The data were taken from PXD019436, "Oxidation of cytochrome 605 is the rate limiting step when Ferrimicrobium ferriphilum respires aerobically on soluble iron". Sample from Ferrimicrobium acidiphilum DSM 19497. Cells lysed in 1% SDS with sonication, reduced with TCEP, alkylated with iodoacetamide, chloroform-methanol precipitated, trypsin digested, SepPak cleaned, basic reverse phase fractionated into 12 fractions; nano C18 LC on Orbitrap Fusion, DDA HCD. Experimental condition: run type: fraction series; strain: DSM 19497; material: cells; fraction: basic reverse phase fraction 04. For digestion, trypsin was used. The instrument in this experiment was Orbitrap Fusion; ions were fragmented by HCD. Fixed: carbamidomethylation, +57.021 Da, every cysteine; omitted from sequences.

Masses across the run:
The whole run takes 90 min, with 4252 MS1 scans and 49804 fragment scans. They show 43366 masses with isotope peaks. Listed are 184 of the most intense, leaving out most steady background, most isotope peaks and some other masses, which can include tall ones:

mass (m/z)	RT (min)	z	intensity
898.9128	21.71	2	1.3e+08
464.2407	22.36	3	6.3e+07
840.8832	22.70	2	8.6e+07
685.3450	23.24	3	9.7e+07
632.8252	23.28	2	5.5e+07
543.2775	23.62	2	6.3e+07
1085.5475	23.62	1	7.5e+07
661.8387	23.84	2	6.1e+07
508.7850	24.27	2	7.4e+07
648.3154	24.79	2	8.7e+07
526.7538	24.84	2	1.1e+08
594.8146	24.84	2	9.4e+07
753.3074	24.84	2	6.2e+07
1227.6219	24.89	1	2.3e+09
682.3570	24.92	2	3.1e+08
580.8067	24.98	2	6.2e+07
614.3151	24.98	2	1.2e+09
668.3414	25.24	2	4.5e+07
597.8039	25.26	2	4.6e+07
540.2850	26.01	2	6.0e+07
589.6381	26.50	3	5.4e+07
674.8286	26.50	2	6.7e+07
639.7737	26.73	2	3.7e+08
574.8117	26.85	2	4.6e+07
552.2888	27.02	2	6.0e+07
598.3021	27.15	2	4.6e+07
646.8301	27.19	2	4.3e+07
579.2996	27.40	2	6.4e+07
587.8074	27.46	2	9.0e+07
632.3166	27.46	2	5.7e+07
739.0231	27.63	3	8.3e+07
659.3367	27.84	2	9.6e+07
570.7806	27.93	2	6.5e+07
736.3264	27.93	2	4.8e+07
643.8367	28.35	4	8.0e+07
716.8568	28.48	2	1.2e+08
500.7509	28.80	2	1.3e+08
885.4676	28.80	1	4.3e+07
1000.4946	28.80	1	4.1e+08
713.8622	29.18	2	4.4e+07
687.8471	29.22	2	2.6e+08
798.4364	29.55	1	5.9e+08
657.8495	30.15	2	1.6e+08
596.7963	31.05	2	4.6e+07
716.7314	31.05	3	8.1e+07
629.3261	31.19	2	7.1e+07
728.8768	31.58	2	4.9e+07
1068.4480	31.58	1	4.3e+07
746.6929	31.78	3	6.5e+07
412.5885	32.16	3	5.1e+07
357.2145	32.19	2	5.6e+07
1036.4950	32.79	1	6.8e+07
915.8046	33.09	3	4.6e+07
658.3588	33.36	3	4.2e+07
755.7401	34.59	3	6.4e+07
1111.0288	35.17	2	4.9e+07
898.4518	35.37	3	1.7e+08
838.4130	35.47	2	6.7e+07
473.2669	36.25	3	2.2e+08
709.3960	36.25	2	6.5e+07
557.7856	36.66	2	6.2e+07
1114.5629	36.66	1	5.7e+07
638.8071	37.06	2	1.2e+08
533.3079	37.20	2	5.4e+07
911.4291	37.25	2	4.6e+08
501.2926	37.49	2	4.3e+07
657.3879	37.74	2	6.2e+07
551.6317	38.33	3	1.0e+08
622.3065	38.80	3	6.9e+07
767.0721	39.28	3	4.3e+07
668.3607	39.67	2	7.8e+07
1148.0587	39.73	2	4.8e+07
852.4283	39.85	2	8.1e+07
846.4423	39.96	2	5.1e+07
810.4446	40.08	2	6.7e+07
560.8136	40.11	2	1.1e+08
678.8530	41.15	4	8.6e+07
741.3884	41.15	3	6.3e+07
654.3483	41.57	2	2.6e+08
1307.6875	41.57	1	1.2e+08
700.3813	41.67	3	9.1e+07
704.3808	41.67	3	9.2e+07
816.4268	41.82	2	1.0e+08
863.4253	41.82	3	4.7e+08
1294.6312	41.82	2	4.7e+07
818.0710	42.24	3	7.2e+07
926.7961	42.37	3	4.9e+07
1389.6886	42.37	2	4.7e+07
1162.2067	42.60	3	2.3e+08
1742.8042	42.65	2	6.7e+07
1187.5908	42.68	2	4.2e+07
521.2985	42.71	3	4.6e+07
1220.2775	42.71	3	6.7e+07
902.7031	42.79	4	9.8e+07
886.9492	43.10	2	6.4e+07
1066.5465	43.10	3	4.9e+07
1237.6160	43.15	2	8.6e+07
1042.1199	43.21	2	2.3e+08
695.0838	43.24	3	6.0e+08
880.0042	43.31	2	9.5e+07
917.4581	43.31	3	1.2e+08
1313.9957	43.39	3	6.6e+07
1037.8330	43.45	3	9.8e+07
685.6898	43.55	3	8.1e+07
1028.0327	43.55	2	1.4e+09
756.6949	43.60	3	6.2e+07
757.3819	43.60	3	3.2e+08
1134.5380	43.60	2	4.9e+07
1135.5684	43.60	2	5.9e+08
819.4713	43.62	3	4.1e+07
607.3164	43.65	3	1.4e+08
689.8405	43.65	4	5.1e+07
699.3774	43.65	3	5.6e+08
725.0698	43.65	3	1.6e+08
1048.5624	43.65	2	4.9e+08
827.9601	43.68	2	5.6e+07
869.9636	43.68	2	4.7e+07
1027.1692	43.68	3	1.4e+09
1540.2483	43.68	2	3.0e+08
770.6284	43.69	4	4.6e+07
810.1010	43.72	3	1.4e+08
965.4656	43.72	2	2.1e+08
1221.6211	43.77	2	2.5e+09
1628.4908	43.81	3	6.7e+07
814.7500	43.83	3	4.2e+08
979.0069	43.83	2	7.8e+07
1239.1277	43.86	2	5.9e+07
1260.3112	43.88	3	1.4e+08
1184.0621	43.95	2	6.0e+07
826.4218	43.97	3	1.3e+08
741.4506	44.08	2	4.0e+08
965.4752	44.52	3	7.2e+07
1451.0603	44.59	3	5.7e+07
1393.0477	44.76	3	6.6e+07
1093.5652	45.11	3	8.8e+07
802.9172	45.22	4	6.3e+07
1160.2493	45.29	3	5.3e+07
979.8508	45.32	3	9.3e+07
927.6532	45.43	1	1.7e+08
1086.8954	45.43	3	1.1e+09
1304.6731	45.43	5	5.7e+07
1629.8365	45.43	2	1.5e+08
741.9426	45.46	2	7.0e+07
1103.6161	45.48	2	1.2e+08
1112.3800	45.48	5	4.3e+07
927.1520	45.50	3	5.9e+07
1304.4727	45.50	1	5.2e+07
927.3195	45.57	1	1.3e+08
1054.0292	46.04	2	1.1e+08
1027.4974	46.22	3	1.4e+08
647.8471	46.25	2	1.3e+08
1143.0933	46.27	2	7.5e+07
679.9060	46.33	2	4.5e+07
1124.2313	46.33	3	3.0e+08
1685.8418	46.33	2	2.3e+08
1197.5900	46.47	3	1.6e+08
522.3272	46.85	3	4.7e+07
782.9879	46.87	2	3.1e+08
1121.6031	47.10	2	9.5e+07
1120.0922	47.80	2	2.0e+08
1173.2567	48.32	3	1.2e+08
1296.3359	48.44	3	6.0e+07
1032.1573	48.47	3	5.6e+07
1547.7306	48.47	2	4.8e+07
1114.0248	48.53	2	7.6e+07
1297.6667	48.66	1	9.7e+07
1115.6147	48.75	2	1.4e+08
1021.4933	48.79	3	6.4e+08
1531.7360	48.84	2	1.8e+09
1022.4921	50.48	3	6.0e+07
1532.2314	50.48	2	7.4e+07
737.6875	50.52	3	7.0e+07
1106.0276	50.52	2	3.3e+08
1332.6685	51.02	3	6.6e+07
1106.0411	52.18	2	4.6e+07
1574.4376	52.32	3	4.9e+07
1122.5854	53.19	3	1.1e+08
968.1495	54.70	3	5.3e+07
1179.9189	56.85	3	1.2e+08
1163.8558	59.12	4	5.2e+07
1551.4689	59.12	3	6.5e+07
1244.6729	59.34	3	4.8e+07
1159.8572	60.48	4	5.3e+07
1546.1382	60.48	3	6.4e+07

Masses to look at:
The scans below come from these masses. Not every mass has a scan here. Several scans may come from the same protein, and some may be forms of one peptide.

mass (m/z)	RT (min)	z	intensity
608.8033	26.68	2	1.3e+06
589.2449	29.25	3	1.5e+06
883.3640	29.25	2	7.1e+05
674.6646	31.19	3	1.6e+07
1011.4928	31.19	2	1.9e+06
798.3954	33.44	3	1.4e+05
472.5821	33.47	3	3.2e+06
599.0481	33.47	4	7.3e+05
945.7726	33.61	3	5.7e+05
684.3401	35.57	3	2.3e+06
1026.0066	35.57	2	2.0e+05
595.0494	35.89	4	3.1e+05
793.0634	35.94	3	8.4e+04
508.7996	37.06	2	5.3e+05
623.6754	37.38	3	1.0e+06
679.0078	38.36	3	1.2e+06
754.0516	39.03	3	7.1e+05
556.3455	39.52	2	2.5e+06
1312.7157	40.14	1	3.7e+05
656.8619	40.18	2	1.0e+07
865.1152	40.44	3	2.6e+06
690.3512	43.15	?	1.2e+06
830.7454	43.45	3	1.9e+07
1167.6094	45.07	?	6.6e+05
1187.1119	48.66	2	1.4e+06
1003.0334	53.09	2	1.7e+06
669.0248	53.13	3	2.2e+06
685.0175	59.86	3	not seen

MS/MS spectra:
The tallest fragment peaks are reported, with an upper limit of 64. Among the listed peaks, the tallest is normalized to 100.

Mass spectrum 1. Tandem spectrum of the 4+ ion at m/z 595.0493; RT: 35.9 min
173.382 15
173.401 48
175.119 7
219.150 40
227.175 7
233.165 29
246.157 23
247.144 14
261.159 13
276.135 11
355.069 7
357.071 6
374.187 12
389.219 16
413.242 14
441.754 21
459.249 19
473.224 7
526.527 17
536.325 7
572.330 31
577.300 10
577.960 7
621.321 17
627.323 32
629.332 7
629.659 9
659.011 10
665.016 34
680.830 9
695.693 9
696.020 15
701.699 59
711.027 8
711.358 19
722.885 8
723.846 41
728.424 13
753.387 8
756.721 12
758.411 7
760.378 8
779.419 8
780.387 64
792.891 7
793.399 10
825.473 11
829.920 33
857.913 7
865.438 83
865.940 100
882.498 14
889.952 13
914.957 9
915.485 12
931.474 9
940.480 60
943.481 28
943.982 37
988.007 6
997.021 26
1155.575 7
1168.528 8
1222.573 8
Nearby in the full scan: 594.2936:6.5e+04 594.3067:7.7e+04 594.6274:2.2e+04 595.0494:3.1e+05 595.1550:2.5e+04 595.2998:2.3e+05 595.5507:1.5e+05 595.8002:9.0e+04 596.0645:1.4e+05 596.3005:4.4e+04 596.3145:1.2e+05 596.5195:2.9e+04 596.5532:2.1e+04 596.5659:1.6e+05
Proposed peptide: VFGGMGVAVLSTSHGLMTDRDAR 90%
Identified fragments: [(175.119, "y1"), (219.150, "a2"), (246.157, "y2"), (247.144, "b2"), (577.300, "y16+++"), (629.332, "y18+++"), (711.027, "y21+++"), (711.358, "b21+++"), (723.846, "y13++"), (780.387, "y14++"), (829.920, "y15++"), (865.438, "y16++"), (865.940, "y16++ 13C"), (914.957, "y17++"), (943.481, "y18++"), (943.982, "y18++ 13C")]

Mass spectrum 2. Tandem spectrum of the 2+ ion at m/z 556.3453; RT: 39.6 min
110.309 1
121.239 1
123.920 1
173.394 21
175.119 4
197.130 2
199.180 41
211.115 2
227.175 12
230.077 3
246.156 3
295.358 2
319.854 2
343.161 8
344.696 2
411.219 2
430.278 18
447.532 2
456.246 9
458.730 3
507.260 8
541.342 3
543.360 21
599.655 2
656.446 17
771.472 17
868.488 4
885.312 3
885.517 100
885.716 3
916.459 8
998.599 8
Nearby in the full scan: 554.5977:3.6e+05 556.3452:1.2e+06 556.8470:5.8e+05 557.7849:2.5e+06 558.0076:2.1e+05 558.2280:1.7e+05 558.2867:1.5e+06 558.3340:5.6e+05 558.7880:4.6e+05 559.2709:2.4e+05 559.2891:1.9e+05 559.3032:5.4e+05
Proposed peptide: LINDLIALAR 99%
Identified fragments: [(175.119, "y1"), (199.180, "a2"), (227.175, "b2"), (230.077, "internal ND"), (246.156, "y2"), (343.161, "internal IND"), (430.278, "y4"), (456.246, "b4"), (543.360, "y5"), (656.446, "y6"), (771.472, "y7"), (868.488, "y8-NH3"), (885.517, "y8"), (998.599, "y9")]

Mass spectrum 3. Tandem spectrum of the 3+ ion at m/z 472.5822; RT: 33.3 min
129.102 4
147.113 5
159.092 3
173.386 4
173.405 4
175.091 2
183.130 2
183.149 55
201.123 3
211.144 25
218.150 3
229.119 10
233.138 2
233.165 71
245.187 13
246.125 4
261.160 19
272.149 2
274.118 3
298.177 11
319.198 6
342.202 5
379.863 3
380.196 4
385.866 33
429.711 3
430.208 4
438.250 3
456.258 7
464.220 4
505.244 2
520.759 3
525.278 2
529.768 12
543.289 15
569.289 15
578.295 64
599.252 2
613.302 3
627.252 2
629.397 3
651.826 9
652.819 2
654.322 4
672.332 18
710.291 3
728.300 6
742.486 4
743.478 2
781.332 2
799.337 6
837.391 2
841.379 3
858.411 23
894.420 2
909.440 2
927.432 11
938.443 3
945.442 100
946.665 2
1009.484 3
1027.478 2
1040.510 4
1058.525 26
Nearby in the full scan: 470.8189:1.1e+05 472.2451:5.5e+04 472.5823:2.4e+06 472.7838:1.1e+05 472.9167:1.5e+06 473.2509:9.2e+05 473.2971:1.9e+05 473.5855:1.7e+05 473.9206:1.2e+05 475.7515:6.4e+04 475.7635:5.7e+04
Proposed peptide: LLDVERNACPTK 50%; else another sequence or form 50%
Identified fragments: [(129.102, "y1-H2O"), (147.113, "y1"), (342.202, "b3"), (505.244, "y4"), (651.826, "y11++")]

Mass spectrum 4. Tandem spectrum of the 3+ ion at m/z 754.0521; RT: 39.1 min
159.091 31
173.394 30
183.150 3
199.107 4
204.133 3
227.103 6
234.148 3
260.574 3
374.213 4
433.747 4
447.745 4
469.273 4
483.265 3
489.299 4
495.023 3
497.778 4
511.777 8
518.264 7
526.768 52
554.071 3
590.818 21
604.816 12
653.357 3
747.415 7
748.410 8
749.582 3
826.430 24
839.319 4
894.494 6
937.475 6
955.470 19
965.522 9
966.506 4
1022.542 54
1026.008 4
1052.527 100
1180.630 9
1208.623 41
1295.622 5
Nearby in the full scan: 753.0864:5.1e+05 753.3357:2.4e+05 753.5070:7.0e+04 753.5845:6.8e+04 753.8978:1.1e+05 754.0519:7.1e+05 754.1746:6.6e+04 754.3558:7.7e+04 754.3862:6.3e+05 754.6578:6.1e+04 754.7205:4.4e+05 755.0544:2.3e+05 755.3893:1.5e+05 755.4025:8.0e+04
Proposed peptide: PLGTAHGIFAGWPESSYTLAGK 90%
Identified fragments: [(159.091, "Imm-W"), (183.150, "a2"), (199.107, "internal PE-CO"), (204.133, "y2"), (227.103, "internal PE"), (374.213, "b8++"), (447.745, "b9++"), (483.265, "b10++"), (489.299, "y5"), (511.777, "b11++"), (526.768, "y10++"), (604.816, "b12++"), (747.415, "b8"), (826.430, "y8"), (894.494, "b9"), (955.470, "y9"), (965.522, "b10"), (1022.542, "b11"), (1052.527, "y10"), (1180.630, "a12"), (1208.623, "b12"), (1295.622, "y12")]

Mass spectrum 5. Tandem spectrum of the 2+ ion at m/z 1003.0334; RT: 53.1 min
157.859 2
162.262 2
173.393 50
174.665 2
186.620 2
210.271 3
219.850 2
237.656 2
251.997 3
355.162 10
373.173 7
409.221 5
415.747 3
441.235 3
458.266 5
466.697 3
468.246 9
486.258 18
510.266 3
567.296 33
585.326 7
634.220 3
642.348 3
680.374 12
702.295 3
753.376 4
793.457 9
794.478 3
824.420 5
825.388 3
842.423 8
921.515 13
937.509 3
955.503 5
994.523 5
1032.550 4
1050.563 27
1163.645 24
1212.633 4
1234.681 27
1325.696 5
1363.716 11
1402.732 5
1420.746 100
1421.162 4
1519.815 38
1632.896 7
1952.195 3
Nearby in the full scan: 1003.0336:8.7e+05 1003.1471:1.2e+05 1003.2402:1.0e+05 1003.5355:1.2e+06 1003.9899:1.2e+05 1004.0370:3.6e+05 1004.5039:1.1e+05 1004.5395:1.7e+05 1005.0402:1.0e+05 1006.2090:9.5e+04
Proposed peptide: EATALVGEAIEQLLGTAYR 99%
Identified fragments: [(355.162, "b4-H2O"), (373.173, "b4"), (409.221, "y3"), (468.246, "b5-H2O"), (486.258, "b5"), (510.266, "y4"), (567.296, "y5"), (585.326, "b6"), (642.348, "b7"), (680.374, "y6"), (753.376, "b8-H2O"), (793.457, "y7"), (824.420, "b9-H2O"), (842.423, "b9"), (921.515, "y8"), (937.509, "b10-H2O"), (955.503, "b10"), (994.523, "p-NH3++"), (1032.550, "y9-H2O"), (1050.563, "y9"), (1163.645, "y10"), (1234.681, "y11"), (1325.696, "b13"), (1363.716, "y12"), (1402.732, "y13-H2O"), (1420.746, "y13"), (1519.815, "y14"), (1632.896, "y15")]

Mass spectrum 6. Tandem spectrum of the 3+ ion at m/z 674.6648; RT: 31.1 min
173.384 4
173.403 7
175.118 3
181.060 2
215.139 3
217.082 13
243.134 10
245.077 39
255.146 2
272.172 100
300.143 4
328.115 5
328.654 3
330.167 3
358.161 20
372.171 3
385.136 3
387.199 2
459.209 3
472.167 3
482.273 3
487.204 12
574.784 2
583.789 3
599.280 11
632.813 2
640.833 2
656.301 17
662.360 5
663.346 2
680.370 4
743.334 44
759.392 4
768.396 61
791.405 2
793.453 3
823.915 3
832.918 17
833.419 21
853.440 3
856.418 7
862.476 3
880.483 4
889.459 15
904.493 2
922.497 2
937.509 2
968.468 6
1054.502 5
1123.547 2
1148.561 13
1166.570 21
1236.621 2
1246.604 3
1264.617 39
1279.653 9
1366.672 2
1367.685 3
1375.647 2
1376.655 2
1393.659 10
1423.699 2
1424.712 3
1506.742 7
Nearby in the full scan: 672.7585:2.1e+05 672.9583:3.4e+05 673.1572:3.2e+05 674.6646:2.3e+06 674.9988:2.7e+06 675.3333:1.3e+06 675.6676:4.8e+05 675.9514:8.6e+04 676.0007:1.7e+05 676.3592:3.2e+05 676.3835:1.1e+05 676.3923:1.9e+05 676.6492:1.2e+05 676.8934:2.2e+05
Proposed peptide: DELEPLRDPTISGPDDPR 99%
Identified fragments: [(175.118, "y1"), (215.139, "internal TI"), (217.082, "a2"), (243.134, "internal EL"), (245.077, "b2"), (255.146, "y2-NH3"), (272.172, "y2"), (300.143, "y5++"), (328.115, "internal PDD"), (328.654, "y6++"), (330.167, "a3"), (358.161, "b3"), (372.171, "y7++"), (385.136, "internal GPDD"), (387.199, "y3"), (459.209, "a4"), (482.273, "internal PLRD"), (487.204, "b4"), (574.784, "b10-H2O++"), (583.789, "b10++"), (599.280, "y5"), (656.301, "y6"), (680.370, "internal PLRDPT"), (743.334, "y7"), (759.392, "y14-H2O++"), (768.396, "y14++"), (823.915, "y15-H2O++"), (832.918, "y15++"), (833.419, "y15++ 13C"), (853.440, "b7"), (856.418, "y8"), (889.459, "y16++"), (968.468, "b8"), (1148.561, "b10-H2O"), (1166.570, "b10"), (1279.653, "b11"), (1423.699, "b13"), (1424.712, "b13 13C")]

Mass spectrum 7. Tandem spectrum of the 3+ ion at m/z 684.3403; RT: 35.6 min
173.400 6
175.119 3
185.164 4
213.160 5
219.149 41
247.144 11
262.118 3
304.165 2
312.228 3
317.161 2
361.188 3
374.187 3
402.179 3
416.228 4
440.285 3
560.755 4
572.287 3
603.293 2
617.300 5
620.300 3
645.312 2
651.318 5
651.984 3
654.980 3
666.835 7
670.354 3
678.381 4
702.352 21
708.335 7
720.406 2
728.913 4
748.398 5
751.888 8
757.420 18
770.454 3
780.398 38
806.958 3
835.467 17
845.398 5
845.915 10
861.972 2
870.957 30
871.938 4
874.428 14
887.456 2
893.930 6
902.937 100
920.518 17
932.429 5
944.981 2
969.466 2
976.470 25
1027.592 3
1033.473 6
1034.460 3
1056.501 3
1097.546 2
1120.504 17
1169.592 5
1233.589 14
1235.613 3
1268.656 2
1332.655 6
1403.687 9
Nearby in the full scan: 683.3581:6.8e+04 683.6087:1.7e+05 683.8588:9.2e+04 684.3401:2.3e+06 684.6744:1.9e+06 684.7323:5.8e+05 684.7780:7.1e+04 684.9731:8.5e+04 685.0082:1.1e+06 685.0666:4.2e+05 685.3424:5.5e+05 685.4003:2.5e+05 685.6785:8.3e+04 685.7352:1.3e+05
Compared with scan 1, this peptide measures about 326.17 Da lighter. The peaks in common include that scan's b2 and y1. Shifted by that mass, divided by the ion's charge: that scan's y13++ to 560.755 (y10++ here), y14++ to 617.300 (y11++ here), y15++ to 666.835 (y12++ here), y16++ to 702.352 (y13++ here), y17++ to 751.888 (y14++ here).
Proposed peptide: VFGGMGVAVLSTSHGLM[Oxidation]TDR 99%
Identified fragments: [(175.119, "y1"), (185.164, "internal VL-CO"), (213.160, "internal VL"), (219.149, "a2"), (247.144, "b2"), (262.118, "internal FGG"), (304.165, "b3"), (361.188, "b4"), (560.755, "y10++"), (617.300, "y11++"), (651.318, "y5"), (666.835, "y12++"), (670.354, "y13-CH4SO++"), (702.352, "y13++"), (708.335, "y6"), (748.398, "b16-H2O++"), (751.888, "y14++"), (780.398, "y15++"), (845.398, "y7"), (845.915, "y16++"), (874.428, "y17++"), (893.930, "y18-H2O++"), (902.937, "y18++"), (932.429, "y8"), (976.470, "y19++"), (1033.473, "y9"), (1056.501, "y10-CH4SO"), (1120.504, "y10"), (1169.592, "y11-CH4SO"), (1233.589, "y11"), (1268.656, "y12-CH4SO"), (1332.655, "y12"), (1403.687, "y13")]

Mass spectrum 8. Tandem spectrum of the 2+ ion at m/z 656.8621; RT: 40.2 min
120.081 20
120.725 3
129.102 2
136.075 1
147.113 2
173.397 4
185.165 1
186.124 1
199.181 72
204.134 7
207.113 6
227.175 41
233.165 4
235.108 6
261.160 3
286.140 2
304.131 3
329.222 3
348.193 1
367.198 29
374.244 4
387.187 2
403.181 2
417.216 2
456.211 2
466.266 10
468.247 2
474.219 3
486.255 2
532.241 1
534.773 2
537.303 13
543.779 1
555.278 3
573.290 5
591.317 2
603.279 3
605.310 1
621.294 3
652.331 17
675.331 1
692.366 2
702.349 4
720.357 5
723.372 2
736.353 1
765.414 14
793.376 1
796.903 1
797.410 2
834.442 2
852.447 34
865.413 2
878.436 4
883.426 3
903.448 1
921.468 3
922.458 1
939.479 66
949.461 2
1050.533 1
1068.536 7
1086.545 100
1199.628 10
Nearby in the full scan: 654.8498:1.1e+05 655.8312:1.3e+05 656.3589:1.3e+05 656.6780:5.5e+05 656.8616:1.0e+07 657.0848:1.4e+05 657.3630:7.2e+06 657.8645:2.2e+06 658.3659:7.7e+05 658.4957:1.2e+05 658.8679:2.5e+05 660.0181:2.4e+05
Proposed peptide: LLFSSLDAVYGK 99%
Identified fragments: [(120.081, "Imm-F"), (129.102, "y1-H2O"), (136.075, "Imm-Y"), (147.113, "y1"), (186.124, "y2-H2O"), (199.181, "a2"), (204.134, "y2"), (207.113, "internal FS-CO"), (227.175, "b2"), (233.165, "internal LF-CO"), (235.108, "internal FS"), (261.160, "internal LF"), (286.140, "internal DAV"), (348.193, "internal LFS"), (367.198, "y3"), (374.244, "b3"), (387.187, "internal SLDA"), (403.181, "internal SSLD"), (466.266, "y4"), (534.773, "y10-H2O++"), (537.303, "y5"), (543.779, "y10++"), (591.317, "y11-H2O++"), (652.331, "y6"), (765.414, "y7"), (834.442, "y8-H2O"), (852.447, "y8"), (921.468, "y9-H2O"), (922.458, "y9-NH3"), (939.479, "y9"), (1068.536, "y10-H2O"), (1086.545, "y10"), (1199.628, "y11")]

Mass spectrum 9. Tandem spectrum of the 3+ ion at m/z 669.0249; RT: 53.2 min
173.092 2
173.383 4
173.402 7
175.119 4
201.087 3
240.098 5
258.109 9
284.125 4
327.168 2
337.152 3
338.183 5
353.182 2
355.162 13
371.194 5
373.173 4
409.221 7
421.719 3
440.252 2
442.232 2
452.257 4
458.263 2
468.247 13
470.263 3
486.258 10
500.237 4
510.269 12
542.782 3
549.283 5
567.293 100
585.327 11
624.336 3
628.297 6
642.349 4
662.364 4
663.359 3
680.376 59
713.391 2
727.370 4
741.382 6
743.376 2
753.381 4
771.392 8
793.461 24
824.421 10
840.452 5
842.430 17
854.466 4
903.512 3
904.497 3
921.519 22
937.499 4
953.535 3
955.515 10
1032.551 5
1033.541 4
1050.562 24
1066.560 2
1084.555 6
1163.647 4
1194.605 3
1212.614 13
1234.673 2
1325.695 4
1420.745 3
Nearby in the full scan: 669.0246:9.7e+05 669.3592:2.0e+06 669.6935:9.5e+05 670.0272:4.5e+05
Same neutral mass as scan 5, in a different charge state and at about the same time. Shared peaks include that scan's y5, y6, y7, y8, y9, y10, y11 and y13.
Proposed peptide: EATALVGEAIEQLLGTAYR 99%
Identified fragments: [(173.092, "a2"), (175.119, "y1"), (201.087, "b2"), (240.098, "internal EQ-H2O"), (258.109, "internal EQ"), (284.125, "b3-H2O"), (338.183, "y2"), (353.182, "internal IEQ-H2O"), (355.162, "b4-H2O"), (371.194, "internal IEQ"), (373.173, "b4"), (409.221, "y3"), (442.232, "internal AIEQ"), (452.257, "y8-H2O++"), (458.263, "a5"), (468.247, "b5-H2O"), (486.258, "b5"), (510.269, "y4"), (549.283, "y5-H2O"), (567.293, "y5"), (585.327, "b6"), (624.336, "b7-H2O"), (642.349, "b7"), (662.364, "y6-H2O"), (680.376, "y6"), (753.381, "b8-H2O"), (771.392, "b8"), (793.461, "y7"), (824.421, "b9-H2O"), (842.430, "b9"), (903.512, "y8-H2O"), (904.497, "y8-NH3"), (921.519, "y8"), (937.499, "b10-H2O"), (955.515, "b10"), (1032.551, "y9-H2O"), (1033.541, "y9-NH3"), (1050.562, "y9"), (1084.555, "b11"), (1163.647, "y10"), (1194.605, "b12-H2O"), (1212.614, "b12"), (1234.673, "y11"), (1325.695, "b13"), (1420.745, "y13")]

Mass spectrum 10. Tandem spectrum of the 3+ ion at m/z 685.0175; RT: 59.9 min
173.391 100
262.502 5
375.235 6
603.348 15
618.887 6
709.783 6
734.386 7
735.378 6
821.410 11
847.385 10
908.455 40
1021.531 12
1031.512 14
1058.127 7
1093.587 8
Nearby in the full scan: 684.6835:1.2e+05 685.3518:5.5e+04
Proposed peptide: EAEFAALDLAISSMIDSLR selected as M+1 90%
Identified fragments: [(375.235, "y3"), (603.348, "y5"), (734.386, "y6"), (821.410, "y7"), (847.385, "b8"), (908.455, "y8"), (1021.531, "y9"), (1031.512, "b10")]

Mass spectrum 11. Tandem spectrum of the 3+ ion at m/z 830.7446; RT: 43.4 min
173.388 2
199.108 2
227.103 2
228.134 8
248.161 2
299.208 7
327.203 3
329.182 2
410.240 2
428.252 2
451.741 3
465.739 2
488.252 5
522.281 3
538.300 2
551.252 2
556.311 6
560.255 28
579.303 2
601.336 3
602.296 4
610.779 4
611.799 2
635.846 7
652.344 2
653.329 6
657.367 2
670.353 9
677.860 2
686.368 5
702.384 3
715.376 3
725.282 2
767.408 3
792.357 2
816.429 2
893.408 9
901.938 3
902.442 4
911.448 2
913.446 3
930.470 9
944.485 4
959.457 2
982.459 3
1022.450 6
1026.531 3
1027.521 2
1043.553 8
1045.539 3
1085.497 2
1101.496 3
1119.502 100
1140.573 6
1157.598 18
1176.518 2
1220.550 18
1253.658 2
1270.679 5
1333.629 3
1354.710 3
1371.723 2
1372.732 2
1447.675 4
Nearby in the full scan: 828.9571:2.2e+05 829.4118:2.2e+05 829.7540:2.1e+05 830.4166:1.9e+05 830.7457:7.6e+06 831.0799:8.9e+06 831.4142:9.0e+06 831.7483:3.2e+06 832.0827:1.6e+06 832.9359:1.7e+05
Proposed peptide: not identified

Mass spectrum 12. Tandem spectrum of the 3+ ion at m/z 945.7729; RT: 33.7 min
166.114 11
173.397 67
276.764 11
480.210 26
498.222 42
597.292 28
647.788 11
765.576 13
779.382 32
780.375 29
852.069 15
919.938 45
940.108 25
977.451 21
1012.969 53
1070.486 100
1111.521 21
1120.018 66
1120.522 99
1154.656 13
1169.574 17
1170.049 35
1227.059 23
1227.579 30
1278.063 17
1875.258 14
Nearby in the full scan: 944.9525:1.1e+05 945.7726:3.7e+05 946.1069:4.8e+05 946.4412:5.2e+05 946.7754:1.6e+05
Proposed peptide: [Gln->pyro-Glu]-QAVTDVVDADGSHPDLTQEEADLDRR 90%
Identified fragments: [(166.114, "y2++"), (480.210, "b5-H2O"), (498.222, "b5"), (597.292, "b6"), (779.382, "y13++"), (919.938, "y16++"), (940.108, "p-NH3+++"), (977.451, "y17++"), (1012.969, "y18++"), (1070.486, "y19++"), (1120.018, "y20++"), (1120.522, "y20++ 13C"), (1227.059, "y22++")]

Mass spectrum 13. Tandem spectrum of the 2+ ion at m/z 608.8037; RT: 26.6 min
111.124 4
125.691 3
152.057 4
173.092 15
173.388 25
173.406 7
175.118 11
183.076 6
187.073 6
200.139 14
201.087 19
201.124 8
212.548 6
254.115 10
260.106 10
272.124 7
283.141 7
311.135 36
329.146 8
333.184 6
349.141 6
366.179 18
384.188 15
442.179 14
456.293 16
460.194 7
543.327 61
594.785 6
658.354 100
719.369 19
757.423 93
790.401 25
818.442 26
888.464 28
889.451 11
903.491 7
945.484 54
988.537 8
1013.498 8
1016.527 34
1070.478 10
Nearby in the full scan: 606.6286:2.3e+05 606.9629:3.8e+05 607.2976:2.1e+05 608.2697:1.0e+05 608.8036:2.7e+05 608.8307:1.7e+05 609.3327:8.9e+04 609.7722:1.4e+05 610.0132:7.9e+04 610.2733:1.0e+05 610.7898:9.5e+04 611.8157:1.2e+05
Proposed peptide: EAAGMVDSPALR 99%
Identified fragments: [(173.092, "a2"), (175.118, "y1"), (183.076, "b2-H2O"), (201.087, "b2"), (254.115, "b3-H2O"), (260.106, "internal AGM"), (272.124, "b3"), (311.135, "b4-H2O"), (329.146, "b4"), (442.179, "b5-H2O"), (456.293, "y4"), (460.194, "b5"), (543.327, "y5"), (658.354, "y6"), (757.423, "y7"), (888.464, "y8"), (945.484, "y9"), (1016.527, "y10")]

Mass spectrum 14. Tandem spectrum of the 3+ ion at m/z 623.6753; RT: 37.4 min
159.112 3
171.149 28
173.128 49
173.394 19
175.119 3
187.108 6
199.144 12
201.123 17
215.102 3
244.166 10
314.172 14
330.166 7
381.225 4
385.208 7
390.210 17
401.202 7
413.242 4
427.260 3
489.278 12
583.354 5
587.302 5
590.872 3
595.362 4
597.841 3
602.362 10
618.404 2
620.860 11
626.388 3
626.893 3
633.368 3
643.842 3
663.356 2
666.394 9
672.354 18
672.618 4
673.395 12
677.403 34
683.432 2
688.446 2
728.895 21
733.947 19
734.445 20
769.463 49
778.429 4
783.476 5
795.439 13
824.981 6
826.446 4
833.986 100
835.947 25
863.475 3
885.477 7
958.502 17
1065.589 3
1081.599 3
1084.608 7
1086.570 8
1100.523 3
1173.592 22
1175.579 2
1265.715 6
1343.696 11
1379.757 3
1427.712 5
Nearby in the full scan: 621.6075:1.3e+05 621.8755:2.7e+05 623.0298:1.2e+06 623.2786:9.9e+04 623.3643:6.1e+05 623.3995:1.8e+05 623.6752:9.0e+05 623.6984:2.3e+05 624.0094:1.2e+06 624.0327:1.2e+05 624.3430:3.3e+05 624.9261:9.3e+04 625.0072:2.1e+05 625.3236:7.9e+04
Proposed peptide: VVDVLGLSQYEATLHPK 99%
Identified fragments: [(171.149, "a2"), (199.144, "b2"), (244.166, "y2"), (314.172, "b3"), (381.225, "y3"), (385.208, "internal DVLG"), (413.242, "b4"), (583.354, "b6"), (587.302, "y10++"), (595.362, "y5"), (643.842, "y11++"), (663.356, "y12-H2O++"), (666.394, "y6"), (672.354, "y12++"), (728.895, "y13++"), (778.429, "y14++"), (795.439, "y7"), (835.947, "y15++"), (885.477, "y16++"), (958.502, "y8"), (1086.570, "y9"), (1173.592, "y10"), (1343.696, "y12")]
Probably mixed in: SIEAILRPNSLALVGASR (3+, m/z 623.03): y1 175.119, b2 201.123, b3 330.166, y4 390.210, b4 401.202, y5 489.278, y6 602.362, b7 783.476, b10 1081.599, y11 1084.608

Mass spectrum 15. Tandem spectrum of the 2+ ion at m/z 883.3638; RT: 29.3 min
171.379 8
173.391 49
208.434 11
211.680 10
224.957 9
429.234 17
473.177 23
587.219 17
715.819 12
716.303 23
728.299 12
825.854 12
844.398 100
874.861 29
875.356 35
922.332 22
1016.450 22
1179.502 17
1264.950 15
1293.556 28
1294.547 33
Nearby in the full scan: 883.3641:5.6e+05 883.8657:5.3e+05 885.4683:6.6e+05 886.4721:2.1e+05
Proposed peptide: N[Deamidated]GYHNYGDPWQ[Deamidated]EQR 50%; else N[Deamidated]GYHNYGDPWQEQ[Deamidated]R 35%
Identified fragments under the best match: [(473.177, "b4"), (587.219, "b5"), (715.819, "y11++"), (825.854, "y13++"), (844.398, "y6"), (874.861, "p-NH3++"), (875.356, "p-NH3++ 13C"), (922.332, "b8"), (1016.450, "y8"), (1179.502, "y9"), (1293.556, "y10")]

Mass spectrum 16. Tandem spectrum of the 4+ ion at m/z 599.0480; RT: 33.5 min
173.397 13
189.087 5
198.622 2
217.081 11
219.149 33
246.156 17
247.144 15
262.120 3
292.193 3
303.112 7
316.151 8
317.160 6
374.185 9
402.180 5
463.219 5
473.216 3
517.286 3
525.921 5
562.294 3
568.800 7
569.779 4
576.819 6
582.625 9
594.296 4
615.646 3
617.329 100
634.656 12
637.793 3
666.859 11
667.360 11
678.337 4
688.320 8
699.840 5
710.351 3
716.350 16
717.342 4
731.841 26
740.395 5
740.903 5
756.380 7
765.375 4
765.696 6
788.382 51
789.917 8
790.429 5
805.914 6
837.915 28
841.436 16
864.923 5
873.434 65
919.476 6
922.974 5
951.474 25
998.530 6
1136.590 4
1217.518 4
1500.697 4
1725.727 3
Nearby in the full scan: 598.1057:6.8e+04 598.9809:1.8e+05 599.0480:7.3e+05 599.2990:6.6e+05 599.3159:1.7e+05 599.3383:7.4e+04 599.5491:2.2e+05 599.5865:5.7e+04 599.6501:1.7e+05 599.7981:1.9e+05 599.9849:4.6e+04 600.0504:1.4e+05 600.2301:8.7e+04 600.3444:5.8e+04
Relative to scan 1, the neutral mass is about 15.99 Da heavier. Recurring here: that scan's b2 and y2. Shifted by that mass, divided by the ion's charge: that scan's y13++ to 731.841, y14++ to 788.382, y15++ to 837.915, y16++ to 873.434, y16+++ to 582.625.
Proposed peptide: VFGGMGVAVLSTSHGLM[Oxidation]TDRDAR 99%
Identified fragments: [(189.087, "internal ST"), (217.081, "internal TD"), (219.149, "a2"), (246.156, "y2"), (247.144, "b2"), (262.120, "internal FGG"), (303.112, "internal GGMG"), (517.286, "y4"), (525.921, "y14+++"), (582.625, "y16+++"), (615.646, "y17+++"), (634.656, "y18+++"), (637.793, "y11++"), (678.337, "b20+++"), (688.320, "y12++"), (699.840, "y13-CH4SO++"), (716.350, "y21+++"), (731.841, "y13++"), (756.380, "y14-CH4SO++"), (765.375, "y22+++"), (788.382, "y14++"), (805.914, "y15-CH4SO++"), (837.915, "y15++"), (841.436, "y16-CH4SO++"), (864.923, "y16-NH3++"), (873.434, "y16++"), (919.476, "y18-CH4SO++"), (922.974, "y17++"), (951.474, "y18++")]

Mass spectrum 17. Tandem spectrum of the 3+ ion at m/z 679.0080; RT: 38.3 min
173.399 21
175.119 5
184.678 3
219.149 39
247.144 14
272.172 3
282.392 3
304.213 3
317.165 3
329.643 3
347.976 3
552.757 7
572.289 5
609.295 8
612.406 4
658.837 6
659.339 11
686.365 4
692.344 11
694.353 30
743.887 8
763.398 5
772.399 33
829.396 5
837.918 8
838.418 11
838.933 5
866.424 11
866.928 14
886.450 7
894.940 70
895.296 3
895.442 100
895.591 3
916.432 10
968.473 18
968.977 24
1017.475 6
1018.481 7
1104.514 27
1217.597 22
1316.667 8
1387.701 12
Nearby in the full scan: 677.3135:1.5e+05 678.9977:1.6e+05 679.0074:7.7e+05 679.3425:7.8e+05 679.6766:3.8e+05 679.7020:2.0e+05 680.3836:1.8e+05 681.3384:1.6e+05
Relative to scan 7, this peptide measures about 16.00 Da lighter. Recurring here: that scan's b2 and y1. Moved by the same mass: that scan's y6 to 692.344, y7 to 829.396, y8 to 916.432, y9 to 1017.475, y10 to 1104.514.
Proposed peptide: VFGGMGVAVLSTSHGLMTDR 99%
Identified fragments: [(175.119, "y1"), (219.149, "a2"), (247.144, "b2"), (552.757, "y10++"), (609.295, "y11++"), (658.837, "y12++"), (692.344, "y6"), (694.353, "y13++"), (743.887, "y14++"), (763.398, "y15-H2O++"), (772.399, "y15++"), (829.396, "y7"), (837.918, "y16++"), (838.418, "y16++ 13C"), (866.424, "y17++"), (866.928, "y17++ 13C"), (894.940, "y18++"), (895.442, "y18++ 13C"), (916.432, "y8"), (968.473, "y19++"), (968.977, "y19++ 13C"), (1017.475, "y9"), (1018.481, "y9 13C"), (1104.514, "y10"), (1217.597, "y11"), (1316.667, "y12"), (1387.701, "y13")]

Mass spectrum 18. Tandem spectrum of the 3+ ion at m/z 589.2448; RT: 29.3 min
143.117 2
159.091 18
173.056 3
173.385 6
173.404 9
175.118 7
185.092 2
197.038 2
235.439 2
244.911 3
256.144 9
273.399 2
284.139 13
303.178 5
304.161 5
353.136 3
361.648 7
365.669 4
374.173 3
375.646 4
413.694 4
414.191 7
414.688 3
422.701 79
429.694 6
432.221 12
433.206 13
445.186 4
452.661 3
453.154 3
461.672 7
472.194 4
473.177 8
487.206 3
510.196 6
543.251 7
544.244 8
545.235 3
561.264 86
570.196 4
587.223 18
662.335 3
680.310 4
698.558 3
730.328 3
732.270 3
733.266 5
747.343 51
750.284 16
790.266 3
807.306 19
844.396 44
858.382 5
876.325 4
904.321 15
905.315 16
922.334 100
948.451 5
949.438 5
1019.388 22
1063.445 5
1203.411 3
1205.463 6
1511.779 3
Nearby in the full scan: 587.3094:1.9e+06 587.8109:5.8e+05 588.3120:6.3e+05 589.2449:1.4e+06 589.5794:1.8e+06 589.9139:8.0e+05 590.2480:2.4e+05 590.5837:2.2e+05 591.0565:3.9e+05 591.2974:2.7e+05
Proposed peptide: N[Deamidated]GYHNYGDPWQEQ[Deamidated]R 95%; else N[Deamidated]GYHNYGDPWQ[Deamidated]EQR 5%
Identified fragments under the best match: [(159.091, "Imm-W"), (173.056, "b2"), (175.118, "y1"), (256.144, "internal PW-CO"), (284.139, "internal PW"), (304.161, "y2"), (374.173, "y5++"), (375.646, "b6++"), (413.694, "y6-H2O++"), (414.191, "y6-NH3++"), (422.701, "y6++"), (433.206, "y3"), (445.186, "a4"), (452.661, "b8-H2O++"), (453.154, "b8-NH3++"), (461.672, "b8++"), (472.194, "internal GYHN"), (473.177, "b4"), (510.196, "b9++"), (543.251, "y4-H2O"), (561.264, "y4"), (570.196, "b5-NH3"), (587.223, "b5"), (732.270, "b6-H2O"), (733.266, "b6-NH3"), (747.343, "y5"), (750.284, "b6"), (807.306, "b7"), (844.396, "y6"), (904.321, "b8-H2O"), (905.315, "b8-NH3"), (922.334, "b8"), (1019.388, "b9"), (1205.463, "b10")]

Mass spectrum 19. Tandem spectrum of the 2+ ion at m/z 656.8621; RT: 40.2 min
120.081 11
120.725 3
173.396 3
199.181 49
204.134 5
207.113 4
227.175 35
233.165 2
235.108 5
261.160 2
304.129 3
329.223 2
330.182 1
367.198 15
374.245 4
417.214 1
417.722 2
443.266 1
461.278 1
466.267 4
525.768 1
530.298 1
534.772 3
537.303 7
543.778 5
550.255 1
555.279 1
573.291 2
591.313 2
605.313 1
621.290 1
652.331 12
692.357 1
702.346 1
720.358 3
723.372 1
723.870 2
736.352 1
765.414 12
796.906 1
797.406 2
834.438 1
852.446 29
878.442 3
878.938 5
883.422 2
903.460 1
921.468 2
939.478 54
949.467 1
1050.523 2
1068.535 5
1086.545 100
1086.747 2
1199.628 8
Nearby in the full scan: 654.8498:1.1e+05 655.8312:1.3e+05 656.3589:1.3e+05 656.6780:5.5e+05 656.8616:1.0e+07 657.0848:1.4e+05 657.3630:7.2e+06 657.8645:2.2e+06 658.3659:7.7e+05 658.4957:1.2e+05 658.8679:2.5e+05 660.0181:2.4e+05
The same precursor as scan 8 and at about the same time. Recurring here: scan 8's y5, y6, y7, y8, y9, y10, y10++ and y11.
Proposed peptide: LLFSSLDAVYGK 99%
Identified fragments: [(120.081, "Imm-F"), (199.181, "a2"), (204.134, "y2"), (207.113, "internal FS-CO"), (227.175, "b2"), (233.165, "internal LF-CO"), (235.108, "internal FS"), (261.160, "internal LF"), (367.198, "y3"), (374.245, "b3"), (417.722, "y8-H2O++"), (443.266, "b4-H2O"), (461.278, "b4"), (466.267, "y4"), (530.298, "b5-H2O"), (534.772, "y10-H2O++"), (537.303, "y5"), (543.778, "y10++"), (591.313, "y11-H2O++"), (652.331, "y6"), (765.414, "y7"), (834.438, "y8-H2O"), (852.446, "y8"), (921.468, "y9-H2O"), (939.478, "y9"), (1068.535, "y10-H2O"), (1086.545, "y10"), (1199.628, "y11")]

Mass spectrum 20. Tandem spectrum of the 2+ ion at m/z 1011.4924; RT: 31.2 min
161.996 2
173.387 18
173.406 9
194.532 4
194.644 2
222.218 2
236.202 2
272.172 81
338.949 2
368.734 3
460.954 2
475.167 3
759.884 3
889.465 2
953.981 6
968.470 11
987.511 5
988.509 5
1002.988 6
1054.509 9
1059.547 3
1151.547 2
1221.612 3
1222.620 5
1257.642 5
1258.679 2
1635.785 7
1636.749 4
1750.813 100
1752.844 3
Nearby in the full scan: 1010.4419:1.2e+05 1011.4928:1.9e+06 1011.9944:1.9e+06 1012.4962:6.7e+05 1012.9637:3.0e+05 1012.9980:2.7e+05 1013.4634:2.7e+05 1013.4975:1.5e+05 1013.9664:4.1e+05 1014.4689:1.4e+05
Same neutral mass as scan 6, at another charge and at about the same time. Recurring here: scan 6's b8, y2 and y16++.
Proposed peptide: DELEPLRDPTISGPDDPR 90%
Identified fragments: [(272.172, "y2"), (759.884, "y14-NH3++"), (889.465, "y16++"), (953.981, "y17++"), (968.470, "b8"), (1002.988, "p-NH3++"), (1054.509, "y10"), (1635.785, "b15"), (1750.813, "b16")]

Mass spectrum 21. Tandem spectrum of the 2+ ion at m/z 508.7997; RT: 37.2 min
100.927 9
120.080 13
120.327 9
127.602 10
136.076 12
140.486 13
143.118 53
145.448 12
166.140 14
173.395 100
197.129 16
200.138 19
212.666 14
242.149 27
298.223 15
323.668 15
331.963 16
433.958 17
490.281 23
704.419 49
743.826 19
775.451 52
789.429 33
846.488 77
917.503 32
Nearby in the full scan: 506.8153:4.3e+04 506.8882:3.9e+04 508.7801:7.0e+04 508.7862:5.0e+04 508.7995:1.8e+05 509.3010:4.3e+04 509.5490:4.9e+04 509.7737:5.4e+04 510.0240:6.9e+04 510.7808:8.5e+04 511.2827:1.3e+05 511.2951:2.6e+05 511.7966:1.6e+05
Proposed peptide: GIAATLALMR 90%
Identified fragments: [(143.118, "a2"), (242.149, "b3"), (490.281, "y4"), (704.419, "y6"), (775.451, "y7"), (846.488, "y8")]

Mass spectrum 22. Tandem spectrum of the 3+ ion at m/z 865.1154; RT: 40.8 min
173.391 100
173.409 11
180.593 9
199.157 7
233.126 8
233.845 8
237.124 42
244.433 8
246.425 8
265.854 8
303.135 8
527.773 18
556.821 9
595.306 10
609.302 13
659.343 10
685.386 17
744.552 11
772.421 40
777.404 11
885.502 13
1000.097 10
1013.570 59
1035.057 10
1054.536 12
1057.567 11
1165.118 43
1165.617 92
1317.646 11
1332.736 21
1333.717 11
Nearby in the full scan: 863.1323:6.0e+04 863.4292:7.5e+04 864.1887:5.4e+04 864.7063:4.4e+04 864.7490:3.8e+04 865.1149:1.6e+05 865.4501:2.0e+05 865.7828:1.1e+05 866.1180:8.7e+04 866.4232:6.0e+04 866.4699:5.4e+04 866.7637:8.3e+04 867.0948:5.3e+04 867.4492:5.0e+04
Proposed peptide: TYPYGSTAAHVLGYVGAISPQ[Deamidated]QLAK 45%; else TYPYGSTAAHVLGYVGAISPQQ[Deamidated]LAK 40%; else another sequence or form 15%
Identified fragments under the best match: [(237.124, "a2"), (556.821, "y11++"), (685.386, "y6"), (772.421, "y7"), (885.502, "y8"), (1013.570, "y10"), (1035.057, "y21++"), (1165.118, "y23++"), (1165.617, "y23++ 13C"), (1332.736, "y13")]

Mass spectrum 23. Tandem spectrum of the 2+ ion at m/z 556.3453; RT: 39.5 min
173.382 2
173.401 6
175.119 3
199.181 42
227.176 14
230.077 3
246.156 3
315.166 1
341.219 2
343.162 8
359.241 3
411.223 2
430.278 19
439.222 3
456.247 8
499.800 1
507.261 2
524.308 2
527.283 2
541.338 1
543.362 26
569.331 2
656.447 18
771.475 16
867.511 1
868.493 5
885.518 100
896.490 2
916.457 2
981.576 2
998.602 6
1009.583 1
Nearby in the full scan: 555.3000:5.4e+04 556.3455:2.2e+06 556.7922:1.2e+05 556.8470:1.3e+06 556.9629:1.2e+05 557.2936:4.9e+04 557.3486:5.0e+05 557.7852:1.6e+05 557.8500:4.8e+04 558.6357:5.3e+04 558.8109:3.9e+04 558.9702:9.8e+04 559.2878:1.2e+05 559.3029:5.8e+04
Same precursor as scan 2 and at about the same time. Recurring here: scan 2's y1, y2, y4, y5, y6, y7, y8 and y9.
Proposed peptide: LINDLIALAR 99%
Identified fragments: [(175.119, "y1"), (199.181, "a2"), (227.176, "b2"), (230.077, "internal ND"), (246.156, "y2"), (341.219, "b3"), (343.162, "internal IND"), (359.241, "y3"), (430.278, "y4"), (439.222, "b4-NH3"), (456.247, "b4"), (499.800, "y9++"), (541.338, "a5"), (543.362, "y5"), (569.331, "b5"), (656.447, "y6"), (771.475, "y7"), (867.511, "y8-H2O"), (868.493, "y8-NH3"), (885.518, "y8"), (981.576, "y9-NH3"), (998.602, "y9")]

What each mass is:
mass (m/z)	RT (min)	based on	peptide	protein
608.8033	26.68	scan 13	EAAGMVDSPALR	pbpB1
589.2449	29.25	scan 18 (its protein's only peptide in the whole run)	N[Deamidated]GYHNYGDPWQEQ[Deamidated]R (site uncertain)	yedY2 (rests on one peptide)
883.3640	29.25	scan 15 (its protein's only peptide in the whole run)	N[Deamidated]GYHNYGDPWQ[Deamidated]EQR (site uncertain)	yedY2 (rests on one peptide)
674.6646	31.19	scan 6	DELEPLRDPTISGPDDPR	Tail assembly chaperone (A0A0D8FY62)
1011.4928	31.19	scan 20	DELEPLRDPTISGPDDPR	Tail assembly chaperone (A0A0D8FY62)
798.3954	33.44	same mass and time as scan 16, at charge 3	VFGGMGVAVLSTSHGLM[Oxidation]TDRDAR	rpsH
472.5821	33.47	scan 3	LLDVERNACPTK (uncertain)	ilvD, if the peptide is right
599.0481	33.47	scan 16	VFGGMGVAVLSTSHGLM[Oxidation]TDRDAR	rpsH
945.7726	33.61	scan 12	[Gln->pyro-Glu]-QAVTDVVDADGSHPDLTQEEADLDRR	csoR
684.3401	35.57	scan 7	VFGGMGVAVLSTSHGLM[Oxidation]TDR	rpsH
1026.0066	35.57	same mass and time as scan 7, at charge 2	VFGGMGVAVLSTSHGLM[Oxidation]TDR	rpsH
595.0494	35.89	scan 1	VFGGMGVAVLSTSHGLMTDRDAR	rpsH
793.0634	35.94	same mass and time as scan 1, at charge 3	VFGGMGVAVLSTSHGLMTDRDAR	rpsH
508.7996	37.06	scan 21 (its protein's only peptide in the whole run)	GIAATLALMR	Uncharacterized protein (A0A0D8FUC7) (rests on one peptide)
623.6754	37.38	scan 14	VVDVLGLSQYEATLHPK	pbpB1
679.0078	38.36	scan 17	VFGGMGVAVLSTSHGLMTDR	rpsH
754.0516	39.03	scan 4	PLGTAHGIFAGWPESSYTLAGK	pbpB1
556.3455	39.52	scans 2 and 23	LINDLIALAR	cssS
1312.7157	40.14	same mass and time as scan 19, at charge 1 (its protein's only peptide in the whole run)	LLFSSLDAVYGK	Alternative oxidase (A0A0D8FVW5) (rests on one peptide)
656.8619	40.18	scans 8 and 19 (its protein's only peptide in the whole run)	LLFSSLDAVYGK	Alternative oxidase (A0A0D8FVW5) (rests on one peptide)
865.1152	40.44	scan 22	TYPYGSTAAHVLGYVGAISPQ[Deamidated]QLAK (site uncertain)	pbpB1
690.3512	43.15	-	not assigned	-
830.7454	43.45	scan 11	not assigned	-
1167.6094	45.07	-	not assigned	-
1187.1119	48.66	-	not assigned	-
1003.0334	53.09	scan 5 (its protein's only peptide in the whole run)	EATALVGEAIEQLLGTAYR	bchI2 (rests on one peptide)
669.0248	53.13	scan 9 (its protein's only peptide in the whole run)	EATALVGEAIEQLLGTAYR	bchI2 (rests on one peptide)
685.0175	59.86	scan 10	EAEFAALDLAISSMIDSLR selected as M+1	cssS

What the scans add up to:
- Scans 1, 7, 16 and 17: 2 peptides of Small ribosomal subunit protein uS8 (rpsH, A0A0D8FX57). These scans cover residues 101-123 of its 136 residues.
- Scans 2, 10 and 23: 2 peptides of histidine kinase (cssS, A0A0D8FSL2). These scans cover residues 218-236 and 292-301 of its 485 residues.
- Scans 4, 13, 14 and 22: 4 peptides of Penicillin-binding protein PbpB (pbpB1, A0A0D8FXR8). These scans cover residues 77-93, 157-181, 442-453 and 553-574 of its 691 residues.